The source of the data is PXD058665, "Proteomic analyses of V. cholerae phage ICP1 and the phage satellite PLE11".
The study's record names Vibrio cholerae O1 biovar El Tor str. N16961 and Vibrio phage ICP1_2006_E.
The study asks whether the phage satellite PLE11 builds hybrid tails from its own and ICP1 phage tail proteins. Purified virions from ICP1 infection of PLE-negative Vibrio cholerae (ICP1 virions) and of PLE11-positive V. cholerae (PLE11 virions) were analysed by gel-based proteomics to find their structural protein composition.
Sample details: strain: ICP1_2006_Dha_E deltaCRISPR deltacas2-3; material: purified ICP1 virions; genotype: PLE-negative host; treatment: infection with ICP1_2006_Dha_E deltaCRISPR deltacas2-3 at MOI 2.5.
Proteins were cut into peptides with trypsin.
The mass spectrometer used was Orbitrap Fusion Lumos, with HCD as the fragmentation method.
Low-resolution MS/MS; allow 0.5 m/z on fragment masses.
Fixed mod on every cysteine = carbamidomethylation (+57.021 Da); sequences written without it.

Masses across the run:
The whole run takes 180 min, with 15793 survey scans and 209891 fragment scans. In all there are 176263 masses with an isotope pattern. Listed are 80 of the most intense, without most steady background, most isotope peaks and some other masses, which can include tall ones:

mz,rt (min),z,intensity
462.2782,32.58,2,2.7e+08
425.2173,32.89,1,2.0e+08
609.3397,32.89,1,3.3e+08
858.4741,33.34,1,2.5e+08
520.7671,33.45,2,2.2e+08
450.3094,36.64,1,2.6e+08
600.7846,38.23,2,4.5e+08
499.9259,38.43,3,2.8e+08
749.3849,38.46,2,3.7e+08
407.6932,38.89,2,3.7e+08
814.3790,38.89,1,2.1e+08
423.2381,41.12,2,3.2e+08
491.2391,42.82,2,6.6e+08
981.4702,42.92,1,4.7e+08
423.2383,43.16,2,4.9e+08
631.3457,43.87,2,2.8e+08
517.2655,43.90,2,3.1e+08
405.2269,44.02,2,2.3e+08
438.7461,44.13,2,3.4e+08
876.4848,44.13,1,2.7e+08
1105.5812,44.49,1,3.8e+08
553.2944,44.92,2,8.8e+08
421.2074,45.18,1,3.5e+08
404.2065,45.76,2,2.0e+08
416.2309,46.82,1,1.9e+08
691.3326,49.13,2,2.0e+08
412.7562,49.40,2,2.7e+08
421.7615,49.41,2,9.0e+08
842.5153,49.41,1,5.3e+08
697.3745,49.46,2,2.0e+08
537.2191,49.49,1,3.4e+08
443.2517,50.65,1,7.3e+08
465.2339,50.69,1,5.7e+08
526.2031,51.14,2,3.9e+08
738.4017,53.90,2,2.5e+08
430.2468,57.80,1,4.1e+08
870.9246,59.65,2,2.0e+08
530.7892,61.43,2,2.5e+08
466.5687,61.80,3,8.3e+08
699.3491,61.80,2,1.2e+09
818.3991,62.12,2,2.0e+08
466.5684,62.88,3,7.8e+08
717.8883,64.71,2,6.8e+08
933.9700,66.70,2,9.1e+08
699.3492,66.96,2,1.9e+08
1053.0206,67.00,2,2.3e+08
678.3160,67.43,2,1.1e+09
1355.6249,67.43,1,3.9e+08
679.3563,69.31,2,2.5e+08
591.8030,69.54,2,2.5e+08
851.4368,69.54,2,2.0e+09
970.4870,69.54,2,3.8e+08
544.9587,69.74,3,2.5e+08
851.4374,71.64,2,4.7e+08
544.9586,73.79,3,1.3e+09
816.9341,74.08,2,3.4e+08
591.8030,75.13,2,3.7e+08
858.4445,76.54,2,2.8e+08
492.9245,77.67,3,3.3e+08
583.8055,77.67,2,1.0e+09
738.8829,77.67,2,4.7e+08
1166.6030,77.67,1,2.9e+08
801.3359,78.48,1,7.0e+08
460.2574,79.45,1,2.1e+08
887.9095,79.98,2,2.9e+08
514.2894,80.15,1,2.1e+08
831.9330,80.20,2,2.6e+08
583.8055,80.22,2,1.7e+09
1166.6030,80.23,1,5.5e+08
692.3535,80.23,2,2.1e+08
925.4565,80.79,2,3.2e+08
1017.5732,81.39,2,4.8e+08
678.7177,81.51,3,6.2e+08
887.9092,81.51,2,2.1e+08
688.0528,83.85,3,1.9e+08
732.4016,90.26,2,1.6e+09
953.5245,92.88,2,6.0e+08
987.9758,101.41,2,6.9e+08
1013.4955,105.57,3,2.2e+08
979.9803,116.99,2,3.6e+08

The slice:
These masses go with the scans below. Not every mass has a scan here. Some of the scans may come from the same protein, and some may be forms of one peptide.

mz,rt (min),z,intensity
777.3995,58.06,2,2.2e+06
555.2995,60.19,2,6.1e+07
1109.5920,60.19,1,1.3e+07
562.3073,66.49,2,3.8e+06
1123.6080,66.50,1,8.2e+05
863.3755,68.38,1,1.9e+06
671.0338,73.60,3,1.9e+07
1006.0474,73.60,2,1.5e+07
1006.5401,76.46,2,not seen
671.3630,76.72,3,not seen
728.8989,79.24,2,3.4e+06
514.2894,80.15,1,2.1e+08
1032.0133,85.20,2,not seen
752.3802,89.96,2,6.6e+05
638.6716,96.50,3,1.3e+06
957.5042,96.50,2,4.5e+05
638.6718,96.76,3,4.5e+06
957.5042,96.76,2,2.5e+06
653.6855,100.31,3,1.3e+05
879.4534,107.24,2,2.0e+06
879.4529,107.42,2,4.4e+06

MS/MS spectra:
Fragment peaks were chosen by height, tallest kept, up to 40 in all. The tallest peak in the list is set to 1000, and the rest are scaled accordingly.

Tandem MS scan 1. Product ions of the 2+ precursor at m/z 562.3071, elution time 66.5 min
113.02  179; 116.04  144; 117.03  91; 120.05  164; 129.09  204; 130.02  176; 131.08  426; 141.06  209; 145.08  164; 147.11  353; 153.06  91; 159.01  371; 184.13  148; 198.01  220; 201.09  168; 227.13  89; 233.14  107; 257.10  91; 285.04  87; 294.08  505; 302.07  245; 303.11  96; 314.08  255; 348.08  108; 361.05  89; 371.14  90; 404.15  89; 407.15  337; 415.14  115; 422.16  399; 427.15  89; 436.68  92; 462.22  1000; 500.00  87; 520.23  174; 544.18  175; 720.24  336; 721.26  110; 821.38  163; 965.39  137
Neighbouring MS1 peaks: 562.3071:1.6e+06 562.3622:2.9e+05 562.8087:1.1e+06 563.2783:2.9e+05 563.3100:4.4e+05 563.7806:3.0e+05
Best hit: ASGSTGE(me)LLFK (0.85)
Source protein: Putative baseplate component (ORF73, F1D195, Vibrio phage ICP1)
Labelled peaks: 147.11 y1, 294.08 y2, 407.15 y3, 520.23 y4, 720.24 y6, 821.38 y7, 965.39 y9, 159.01 b2, 404.15 b5, 129.09 y1-18, 141.06 b2-18, 198.01 b3-18, 285.04 b4-18, 131.08 a2, 120.05 immonium F, 721.26 y6 iso1

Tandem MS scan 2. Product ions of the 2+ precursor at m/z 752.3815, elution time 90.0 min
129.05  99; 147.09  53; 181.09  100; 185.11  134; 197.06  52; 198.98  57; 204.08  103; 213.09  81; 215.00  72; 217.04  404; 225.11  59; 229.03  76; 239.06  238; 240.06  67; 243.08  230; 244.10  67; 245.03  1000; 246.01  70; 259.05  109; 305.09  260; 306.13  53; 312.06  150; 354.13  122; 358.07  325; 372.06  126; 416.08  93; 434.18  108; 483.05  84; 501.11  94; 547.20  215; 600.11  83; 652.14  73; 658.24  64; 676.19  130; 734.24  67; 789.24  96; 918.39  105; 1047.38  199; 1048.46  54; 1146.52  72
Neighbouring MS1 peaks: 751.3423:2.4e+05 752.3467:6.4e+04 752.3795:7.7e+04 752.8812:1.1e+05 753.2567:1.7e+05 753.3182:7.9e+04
Best hit: DELVEELELETGK (0.99)
Source protein: Putative baseplate component (ORF73, F1D195, Vibrio phage ICP1)
Labelled peaks: 147.09 y1, 204.08 y2, 305.09 y3, 434.18 y4, 547.20 y5, 676.19 y6, 789.24 y7, 918.39 y8, 1047.38 y9, 1146.52 y10, 245.03 b2, 358.07 b3, 129.05 y1-18, 416.08 y4-18, 658.24 y6-18, 217.04 a2, 1048.46 y9 iso1

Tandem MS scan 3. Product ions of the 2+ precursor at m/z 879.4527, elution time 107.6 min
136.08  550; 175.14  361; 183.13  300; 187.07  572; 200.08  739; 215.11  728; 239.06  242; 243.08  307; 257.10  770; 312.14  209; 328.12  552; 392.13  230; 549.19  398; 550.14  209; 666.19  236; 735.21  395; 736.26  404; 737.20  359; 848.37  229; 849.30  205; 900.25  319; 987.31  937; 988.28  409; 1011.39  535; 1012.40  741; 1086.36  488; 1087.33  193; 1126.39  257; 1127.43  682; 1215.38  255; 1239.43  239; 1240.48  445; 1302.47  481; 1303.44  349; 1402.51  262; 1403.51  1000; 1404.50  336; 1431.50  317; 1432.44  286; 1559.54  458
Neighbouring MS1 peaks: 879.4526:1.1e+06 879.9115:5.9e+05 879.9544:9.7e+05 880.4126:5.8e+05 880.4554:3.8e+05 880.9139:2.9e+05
Best hit: AQGVYLDYIGEGFGLR (0.99)
Source protein: Putative baseplate component (ORF73, F1D195, Vibrio phage ICP1)
Labelled peaks: 175.14 y1, 549.19 y5, 735.21 y7, 848.37 y8, 1011.39 y9, 1126.39 y10, 1239.43 y11, 1402.51 y12, 200.08 b2, 257.10 b3, 183.13 b2-17, 239.06 b3-18, 328.12 a4 or y3-17, 136.08 immonium Y

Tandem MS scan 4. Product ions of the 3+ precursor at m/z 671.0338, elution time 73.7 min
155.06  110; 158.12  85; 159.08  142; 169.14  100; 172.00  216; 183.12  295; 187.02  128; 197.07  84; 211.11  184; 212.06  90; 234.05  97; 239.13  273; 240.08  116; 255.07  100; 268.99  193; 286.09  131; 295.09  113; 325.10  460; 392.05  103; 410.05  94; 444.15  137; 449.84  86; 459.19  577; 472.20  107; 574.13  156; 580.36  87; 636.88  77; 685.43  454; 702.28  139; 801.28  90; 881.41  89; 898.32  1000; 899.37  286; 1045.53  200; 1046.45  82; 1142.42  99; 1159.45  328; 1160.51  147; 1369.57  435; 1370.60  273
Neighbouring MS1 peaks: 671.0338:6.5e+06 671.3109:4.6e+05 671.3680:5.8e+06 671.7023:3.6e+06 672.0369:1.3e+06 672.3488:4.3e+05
Best hit: GNNASVVPINFPVKDGINR (0.99)
Source protein: Putative baseplate component (ORF73, F1D195, Vibrio phage ICP1)
Labelled peaks: 459.19 y4, 574.13 y5, 702.28 y6, 801.28 y7, 898.32 y8, 449.84 y8(2+), 1045.53 y9, 1159.45 y10, 580.36 y10(2+), 636.88 y11(2+), 1369.57 y12, 685.43 y12(2+), 172.00 b2, 286.09 b3, 444.15 b5, 158.12 y1-17, 881.41 y8-17, 1142.42 y10-17, 155.06 b2-17, 268.99 b3-17, 899.37 y8 iso1, 1046.45 y9 iso1, 1160.51 y10 iso1, 1370.60 y12 iso1

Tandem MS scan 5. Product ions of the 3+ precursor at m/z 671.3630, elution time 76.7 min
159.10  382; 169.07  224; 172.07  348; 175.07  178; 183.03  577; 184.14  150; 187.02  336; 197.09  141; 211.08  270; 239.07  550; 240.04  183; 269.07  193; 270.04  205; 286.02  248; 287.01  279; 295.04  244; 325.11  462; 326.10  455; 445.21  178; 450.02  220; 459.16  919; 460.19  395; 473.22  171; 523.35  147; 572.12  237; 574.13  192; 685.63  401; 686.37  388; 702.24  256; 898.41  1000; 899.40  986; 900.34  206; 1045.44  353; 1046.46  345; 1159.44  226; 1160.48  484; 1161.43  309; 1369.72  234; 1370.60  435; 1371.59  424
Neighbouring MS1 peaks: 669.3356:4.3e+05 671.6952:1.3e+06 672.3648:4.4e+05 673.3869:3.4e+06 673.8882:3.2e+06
Relative to scan 4, this peptide measures about 0.99 Da heavier. Shared peaks include scan 4's y4, y5, y6, y8, y9, y10, y12 and y12(2+).
Best hit: GNN(deam)ASVVPINFPVKDGINR (0.70); or GNNASVVPIN(deam)FPVKDGINR (0.15); or GN(deam)NASVVPINFPVKDGINR (0.15)
Localization is not certain.
Source protein: Putative baseplate component (ORF73, F1D195, Vibrio phage ICP1)
Labelled peaks, taking the likeliest candidate: 175.07 y1, 459.16 y4, 574.13 y5, 702.24 y6, 898.41 y8, 1045.44 y9, 523.35 y9(2+), 1159.44 y10, 1369.72 y12, 685.63 y12(2+), 172.07 b2, 287.01 b3, 445.21 b5, 269.07 b3-18, 270.04 b3-17

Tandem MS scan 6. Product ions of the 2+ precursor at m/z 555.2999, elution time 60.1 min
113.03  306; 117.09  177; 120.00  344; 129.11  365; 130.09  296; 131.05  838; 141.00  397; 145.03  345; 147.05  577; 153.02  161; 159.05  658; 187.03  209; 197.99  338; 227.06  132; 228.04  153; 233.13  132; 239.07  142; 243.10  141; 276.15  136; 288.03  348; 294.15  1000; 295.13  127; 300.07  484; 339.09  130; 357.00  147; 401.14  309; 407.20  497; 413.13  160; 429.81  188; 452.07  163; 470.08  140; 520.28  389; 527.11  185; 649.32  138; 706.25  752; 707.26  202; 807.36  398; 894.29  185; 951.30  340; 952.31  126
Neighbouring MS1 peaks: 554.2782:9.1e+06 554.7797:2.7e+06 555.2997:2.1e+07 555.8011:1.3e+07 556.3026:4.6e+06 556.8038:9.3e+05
Against scan 1, the neutral mass is about 14.01 Da lighter. The peaks in common include scan 1's b2, y1, y2, y3 and y4. Moved by the same mass: scan 1's y6 to 706.25, y7 to 807.36, y9 to 951.30.
Best hit: ASGSTGELLFK (0.99)
Source protein: Putative baseplate component (ORF73, F1D195, Vibrio phage ICP1)
Labelled peaks: 147.05 y1, 294.15 y2, 407.20 y3, 520.28 y4, 649.32 y5, 706.25 y6, 807.36 y7, 894.29 y8, 951.30 y9, 159.05 b2, 129.11 y1-18, 276.15 y2-18, 141.00 b2-18, 197.99 b3-18, 131.05 a2, 120.00 immonium F, 707.26 y6 iso1, 952.31 y9 iso1

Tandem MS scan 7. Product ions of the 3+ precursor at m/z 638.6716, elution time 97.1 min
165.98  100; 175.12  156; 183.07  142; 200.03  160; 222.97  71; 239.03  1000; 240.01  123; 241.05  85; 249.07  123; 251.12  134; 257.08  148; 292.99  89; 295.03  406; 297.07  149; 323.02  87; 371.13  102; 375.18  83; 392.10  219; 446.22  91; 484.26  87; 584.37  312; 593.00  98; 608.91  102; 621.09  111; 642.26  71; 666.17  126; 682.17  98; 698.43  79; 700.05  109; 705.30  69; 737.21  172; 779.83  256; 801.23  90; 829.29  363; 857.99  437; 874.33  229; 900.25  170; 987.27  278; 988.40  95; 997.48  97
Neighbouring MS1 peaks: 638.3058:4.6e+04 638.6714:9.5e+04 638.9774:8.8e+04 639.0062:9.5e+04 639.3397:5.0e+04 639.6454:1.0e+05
Against scan 3, the neutral mass is about 156.10 Da heavier. Shared peaks include that scan's b2, b3 and y1. Moved by the same mass: scan 3's y5 to 705.30 (y6 here).
Best hit: AQGVYLDYIGEGFGLRR (0.99)
Source protein: Putative baseplate component (ORF73, F1D195, Vibrio phage ICP1)
Labelled peaks: 175.12 y1, 222.97 y3(2+), 705.30 y6, 446.22 y8(2+), 584.37 y10(2+), 642.26 y11(2+), 779.83 y13(2+), 829.29 y14(2+), 857.99 y15(2+), 200.03 b2, 257.08 b3, 484.26 y4-17, 183.07 b2-17, 239.03 b3-18

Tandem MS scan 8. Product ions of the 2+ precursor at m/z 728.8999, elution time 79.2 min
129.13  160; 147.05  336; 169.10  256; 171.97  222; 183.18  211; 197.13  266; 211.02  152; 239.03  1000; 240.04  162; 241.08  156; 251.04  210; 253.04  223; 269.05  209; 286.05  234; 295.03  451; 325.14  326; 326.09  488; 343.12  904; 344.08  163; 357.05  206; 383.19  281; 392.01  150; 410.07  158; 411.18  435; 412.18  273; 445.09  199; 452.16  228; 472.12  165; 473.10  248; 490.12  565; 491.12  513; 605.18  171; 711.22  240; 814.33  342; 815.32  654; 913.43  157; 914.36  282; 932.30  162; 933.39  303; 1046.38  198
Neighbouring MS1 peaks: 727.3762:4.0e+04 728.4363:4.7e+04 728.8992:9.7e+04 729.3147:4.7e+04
Compared with scan 4, this peptide measures about 554.29 Da lighter. The peaks in common include scan 4's b2 and b3. Moved by the same mass: that scan's y10 to 605.18 (y5 here), y12 to 815.32 (y7 here).
Best hit: GNNASVVPIN(deam)FPVK (0.95)
Source protein: Putative baseplate component (ORF73, F1D195, Vibrio phage ICP1)
Labelled peaks: 147.05 y1, 343.12 y3, 490.12 y4, 605.18 y5, 815.32 y7, 914.36 y8, 171.97 b2, 286.05 b3, 357.05 b4, 325.14 y3-18, 326.09 y3-17, 472.12 y4-18, 473.10 y4-17, 269.05 b3-17

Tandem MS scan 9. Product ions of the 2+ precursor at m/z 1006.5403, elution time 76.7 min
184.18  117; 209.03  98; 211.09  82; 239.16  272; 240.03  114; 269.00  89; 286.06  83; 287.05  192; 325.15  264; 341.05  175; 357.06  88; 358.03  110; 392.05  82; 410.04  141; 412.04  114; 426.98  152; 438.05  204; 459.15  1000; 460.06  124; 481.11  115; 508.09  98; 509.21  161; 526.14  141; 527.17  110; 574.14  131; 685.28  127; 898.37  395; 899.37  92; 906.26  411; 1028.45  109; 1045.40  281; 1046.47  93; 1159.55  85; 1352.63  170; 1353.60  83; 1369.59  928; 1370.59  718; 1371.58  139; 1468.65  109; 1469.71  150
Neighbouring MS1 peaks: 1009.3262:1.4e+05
Against scan 4, the neutral mass is about 0.99 Da heavier. The peaks in common include that scan's y4, y5, y8, y9, y10 and y12.
Best hit: GN(deam)NASVVPINFPVKDGINR (0.70); or GNN(deam)ASVVPINFPVKDGINR (0.25)
Localization is not certain.
Source protein: Putative baseplate component (ORF73, F1D195, Vibrio phage ICP1)
Labelled peaks, taking the likeliest candidate: 459.15 y4, 574.14 y5, 898.37 y8, 1045.40 y9, 1159.55 y10, 1369.59 y12, 1468.65 y13, 287.05 b3, 358.03 b4, 1028.45 y9-17, 1352.63 y12-17, 269.00 b3-18, 341.05 b4-17, 426.98 b5-18, 526.14 b6-18, 685.28 y6-17 or y12(2+), 460.06 y4 iso1, 899.37 y8 iso1, 1046.47 y9 iso1, 1353.60 y12-17 iso1, 1370.59 y12 iso1

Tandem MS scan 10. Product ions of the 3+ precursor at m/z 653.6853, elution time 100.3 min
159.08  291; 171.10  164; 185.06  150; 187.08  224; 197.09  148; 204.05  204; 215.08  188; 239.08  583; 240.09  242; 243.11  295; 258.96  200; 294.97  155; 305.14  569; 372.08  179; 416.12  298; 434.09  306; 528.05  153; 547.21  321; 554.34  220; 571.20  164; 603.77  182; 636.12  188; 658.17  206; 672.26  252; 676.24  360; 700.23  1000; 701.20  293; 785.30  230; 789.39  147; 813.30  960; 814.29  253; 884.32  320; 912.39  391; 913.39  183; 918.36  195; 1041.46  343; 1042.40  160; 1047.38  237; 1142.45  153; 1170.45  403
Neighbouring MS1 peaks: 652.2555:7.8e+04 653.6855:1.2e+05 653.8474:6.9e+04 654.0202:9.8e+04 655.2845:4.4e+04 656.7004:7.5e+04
Compared with scan 2, this peptide measures about 455.29 Da heavier. The peaks in common include scan 2's y2, y3, y4, y5, y6, y7, y8 and y9. Shifted by that mass: scan 2's b2 to 700.23 (b6 here), b3 to 813.30 (b7 here).
Best hit: SVIRDELVEELELETGK (0.99)
Source protein: Putative baseplate component (ORF73, F1D195, Vibrio phage ICP1)
Labelled peaks: 204.05 y2, 305.14 y3, 434.09 y4, 547.21 y5, 676.24 y6, 789.39 y7, 918.36 y8, 1047.38 y9, 187.08 b2, 571.20 b5, 700.23 b6, 813.30 b7, 912.39 b8, 1041.46 b9, 1170.45 b10, 416.12 y4-18, 658.17 y6-18, 159.08 a2, 672.26 a6, 785.30 a7, 701.20 b6 iso1, 814.29 b7 iso1, 913.39 b8 iso1, 1042.40 b9 iso1

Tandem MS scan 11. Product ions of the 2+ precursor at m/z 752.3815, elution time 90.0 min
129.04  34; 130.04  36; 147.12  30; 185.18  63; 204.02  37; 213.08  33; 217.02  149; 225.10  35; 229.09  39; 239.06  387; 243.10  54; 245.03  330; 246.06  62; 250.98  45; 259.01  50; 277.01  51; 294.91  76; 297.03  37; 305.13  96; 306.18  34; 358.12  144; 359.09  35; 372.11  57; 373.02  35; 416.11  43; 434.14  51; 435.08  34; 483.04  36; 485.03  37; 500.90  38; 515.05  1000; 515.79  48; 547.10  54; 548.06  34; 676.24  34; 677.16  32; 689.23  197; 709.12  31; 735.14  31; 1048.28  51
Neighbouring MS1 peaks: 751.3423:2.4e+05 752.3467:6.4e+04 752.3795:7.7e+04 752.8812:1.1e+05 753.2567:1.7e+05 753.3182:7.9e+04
Same precursor as scan 2 and at about the same time. Recurring here: that scan's b2, b3, y1, y2, y3, y4 and y6.
Best hit: DELVEELELETGK (0.99)
Source protein: Putative baseplate component (ORF73, F1D195, Vibrio phage ICP1)
Labelled peaks: 147.12 y1, 204.02 y2, 305.13 y3, 434.14 y4, 676.24 y6, 245.03 b2, 358.12 b3, 129.04 y1-18, 130.04 y1-17, 416.11 y4-18, 217.02 a2, 359.09 b3 iso1

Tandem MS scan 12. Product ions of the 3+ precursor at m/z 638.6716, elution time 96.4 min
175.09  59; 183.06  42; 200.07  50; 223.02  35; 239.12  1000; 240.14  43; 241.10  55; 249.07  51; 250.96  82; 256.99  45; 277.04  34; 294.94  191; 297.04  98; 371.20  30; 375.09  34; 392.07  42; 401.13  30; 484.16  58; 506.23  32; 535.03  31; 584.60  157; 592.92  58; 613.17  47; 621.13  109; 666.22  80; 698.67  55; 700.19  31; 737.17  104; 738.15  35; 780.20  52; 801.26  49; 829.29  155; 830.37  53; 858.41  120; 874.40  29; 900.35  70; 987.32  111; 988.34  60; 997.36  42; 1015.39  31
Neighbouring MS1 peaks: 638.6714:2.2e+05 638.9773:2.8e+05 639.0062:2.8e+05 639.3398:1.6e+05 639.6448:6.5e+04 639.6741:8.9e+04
Same precursor as scan 7. Recurring here: scan 7's b2, b3, y1, y10(2+), y13(2+), y14(2+) and y15(2+).
Best hit: AQGVYLDYIGEGFGLRR (0.99)
Source protein: Putative baseplate component (ORF73, F1D195, Vibrio phage ICP1)
Labelled peaks: 175.09 y1, 584.60 y10(2+), 780.20 y13(2+), 829.29 y14(2+), 858.41 y15(2+), 200.07 b2, 256.99 b3, 183.06 b2-17, 239.12 b3-18

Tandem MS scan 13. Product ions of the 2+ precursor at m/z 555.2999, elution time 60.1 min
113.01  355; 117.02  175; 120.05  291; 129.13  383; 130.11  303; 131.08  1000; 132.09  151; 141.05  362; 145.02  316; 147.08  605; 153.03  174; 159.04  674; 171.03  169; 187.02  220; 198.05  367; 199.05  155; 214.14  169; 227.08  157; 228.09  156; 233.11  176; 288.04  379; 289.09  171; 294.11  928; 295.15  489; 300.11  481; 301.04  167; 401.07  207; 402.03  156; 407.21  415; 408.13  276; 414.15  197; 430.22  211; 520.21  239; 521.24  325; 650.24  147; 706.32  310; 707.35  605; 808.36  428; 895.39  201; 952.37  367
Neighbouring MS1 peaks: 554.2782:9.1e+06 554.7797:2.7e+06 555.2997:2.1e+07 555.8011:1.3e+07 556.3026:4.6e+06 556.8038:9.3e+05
Same precursor as scan 6 and at about the same time. The peaks in common include that scan's b2, y1, y2, y3, y4 and y6.
Best hit: ASGSTGELLFK (0.99)
Source protein: Putative baseplate component (ORF73, F1D195, Vibrio phage ICP1)
Labelled peaks: 147.08 y1, 294.11 y2, 407.21 y3, 520.21 y4, 706.32 y6, 159.04 b2, 129.13 y1-18, 141.05 b2-18, 198.05 b3-18, 131.08 a2, 120.05 immonium F

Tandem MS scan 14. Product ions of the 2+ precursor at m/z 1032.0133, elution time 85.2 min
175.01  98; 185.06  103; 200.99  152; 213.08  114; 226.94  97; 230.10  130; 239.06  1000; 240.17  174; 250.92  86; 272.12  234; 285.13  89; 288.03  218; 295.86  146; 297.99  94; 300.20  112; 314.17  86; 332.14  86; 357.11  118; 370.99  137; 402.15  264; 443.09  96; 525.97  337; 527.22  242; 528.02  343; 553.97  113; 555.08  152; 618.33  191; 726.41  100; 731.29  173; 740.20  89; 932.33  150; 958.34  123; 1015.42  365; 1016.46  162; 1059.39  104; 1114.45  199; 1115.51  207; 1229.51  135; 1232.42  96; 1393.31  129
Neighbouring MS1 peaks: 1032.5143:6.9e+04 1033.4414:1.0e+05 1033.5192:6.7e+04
Best hit: AAEVADNYDVGQVLTDNIR (0.99)
Source protein: Putative baseplate component (ORF73, F1D195, Vibrio phage ICP1)
Labelled peaks: 175.01 y1, 288.03 y2, 402.15 y3, 618.33 y5, 731.29 y6, 958.34 y8, 1015.42 y9, 1114.45 y10, 1229.51 y11, 272.12 b3, 370.99 b4, 932.33 b9-17, 1016.46 y9 iso1

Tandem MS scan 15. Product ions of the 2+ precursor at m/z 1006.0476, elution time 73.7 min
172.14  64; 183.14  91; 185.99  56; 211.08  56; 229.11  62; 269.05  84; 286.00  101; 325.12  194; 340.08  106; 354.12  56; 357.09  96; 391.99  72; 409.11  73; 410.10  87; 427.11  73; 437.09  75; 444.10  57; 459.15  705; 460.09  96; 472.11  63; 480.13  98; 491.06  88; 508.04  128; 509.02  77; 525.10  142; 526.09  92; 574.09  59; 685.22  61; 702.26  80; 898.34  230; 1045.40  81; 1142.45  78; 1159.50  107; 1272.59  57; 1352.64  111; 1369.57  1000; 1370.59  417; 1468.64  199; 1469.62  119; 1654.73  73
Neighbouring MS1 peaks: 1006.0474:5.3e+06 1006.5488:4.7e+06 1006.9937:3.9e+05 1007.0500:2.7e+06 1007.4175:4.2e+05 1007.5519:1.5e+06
Same neutral mass as scan 4, in a different charge state and at about the same time. The peaks in common include that scan's b5, y4, y5, y6, y8, y9, y10 and y12.
Best hit: GNNASVVPINFPVKDGINR (0.99)
Source protein: Putative baseplate component (ORF73, F1D195, Vibrio phage ICP1)
Labelled peaks: 459.15 y4, 574.09 y5, 702.26 y6, 898.34 y8, 1045.40 y9, 1159.50 y10, 1272.59 y11, 1369.57 y12, 1468.64 y13, 1654.73 y15, 172.14 b2, 286.00 b3, 357.09 b4, 444.10 b5, 1142.45 y10-17, 1352.64 y12-17, 269.05 b3-17, 340.08 b4-17, 427.11 b5-17, 525.10 b6-18, 460.09 y4 iso1, 1370.59 y12 iso1, 1469.62 y13 iso1

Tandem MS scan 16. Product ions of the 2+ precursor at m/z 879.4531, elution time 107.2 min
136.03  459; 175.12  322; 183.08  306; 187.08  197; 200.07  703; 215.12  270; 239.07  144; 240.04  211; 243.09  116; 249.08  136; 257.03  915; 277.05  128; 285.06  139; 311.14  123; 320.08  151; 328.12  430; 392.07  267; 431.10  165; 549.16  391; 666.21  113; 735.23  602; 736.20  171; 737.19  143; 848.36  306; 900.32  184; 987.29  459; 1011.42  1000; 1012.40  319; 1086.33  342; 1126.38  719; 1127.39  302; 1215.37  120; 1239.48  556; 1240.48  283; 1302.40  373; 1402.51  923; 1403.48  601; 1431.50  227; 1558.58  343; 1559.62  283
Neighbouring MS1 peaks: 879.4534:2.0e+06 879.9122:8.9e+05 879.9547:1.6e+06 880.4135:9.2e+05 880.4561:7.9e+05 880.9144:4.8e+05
Same precursor as scan 3 and at about the same time. Shared peaks include scan 3's y1, y5, y7, y8, y9, y10, y11 and y12.
Best hit: AQGVYLDYIGEGFGLR (0.99)
Source protein: Putative baseplate component (ORF73, F1D195, Vibrio phage ICP1)
Labelled peaks: 175.12 y1, 549.16 y5, 735.23 y7, 848.36 y8, 1011.42 y9, 1126.38 y10, 1239.48 y11, 1402.51 y12, 1558.58 y14, 200.07 b2, 257.03 b3, 239.07 b3-18, 240.04 b3-17, 136.03 immonium Y, 736.20 y7 iso1, 1012.40 y9 iso1, 1127.39 y10 iso1, 1240.48 y11 iso1, 1403.48 y12 iso1, 1559.62 y14 iso1

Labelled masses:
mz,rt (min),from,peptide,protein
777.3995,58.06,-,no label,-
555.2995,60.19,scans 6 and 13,ASGSTGELLFK,ORF73
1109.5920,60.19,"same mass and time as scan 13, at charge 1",ASGSTGELLFK,ORF73
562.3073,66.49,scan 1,ASGSTGE(me)LLFK,ORF73
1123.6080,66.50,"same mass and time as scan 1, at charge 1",ASGSTGE(me)LLFK,ORF73
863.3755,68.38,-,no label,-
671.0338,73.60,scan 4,GNNASVVPINFPVKDGINR,ORF73
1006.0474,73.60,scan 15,GNNASVVPINFPVKDGINR,ORF73
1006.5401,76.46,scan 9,GN(deam)NASVVPINFPVKDGINR (site uncertain),ORF73
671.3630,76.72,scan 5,GNN(deam)ASVVPINFPVKDGINR (site uncertain),ORF73
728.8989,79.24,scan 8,GNNASVVPIN(deam)FPVK,ORF73
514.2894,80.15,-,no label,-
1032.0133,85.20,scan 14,AAEVADNYDVGQVLTDNIR,ORF73
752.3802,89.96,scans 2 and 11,DELVEELELETGK,ORF73
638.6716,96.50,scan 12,AQGVYLDYIGEGFGLRR,ORF73
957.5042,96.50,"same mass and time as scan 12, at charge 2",AQGVYLDYIGEGFGLRR,ORF73
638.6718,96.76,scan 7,AQGVYLDYIGEGFGLRR,ORF73
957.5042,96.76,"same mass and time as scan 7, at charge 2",AQGVYLDYIGEGFGLRR,ORF73
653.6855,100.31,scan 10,SVIRDELVEELELETGK,ORF73
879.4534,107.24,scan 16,AQGVYLDYIGEGFGLR,ORF73
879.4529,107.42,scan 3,AQGVYLDYIGEGFGLR,ORF73

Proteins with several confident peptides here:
- Scans 1, 2, 3, 4, 5, 6, 7, 8, 9, 10, 11, 12, 13, 14, 15 and 16: 8 peptides of Putative baseplate component (ORF73, F1D195, Vibrio phage ICP1). These scans cover residues 16-32, 50-68, 72-88 and 91-120 of its 473 residues.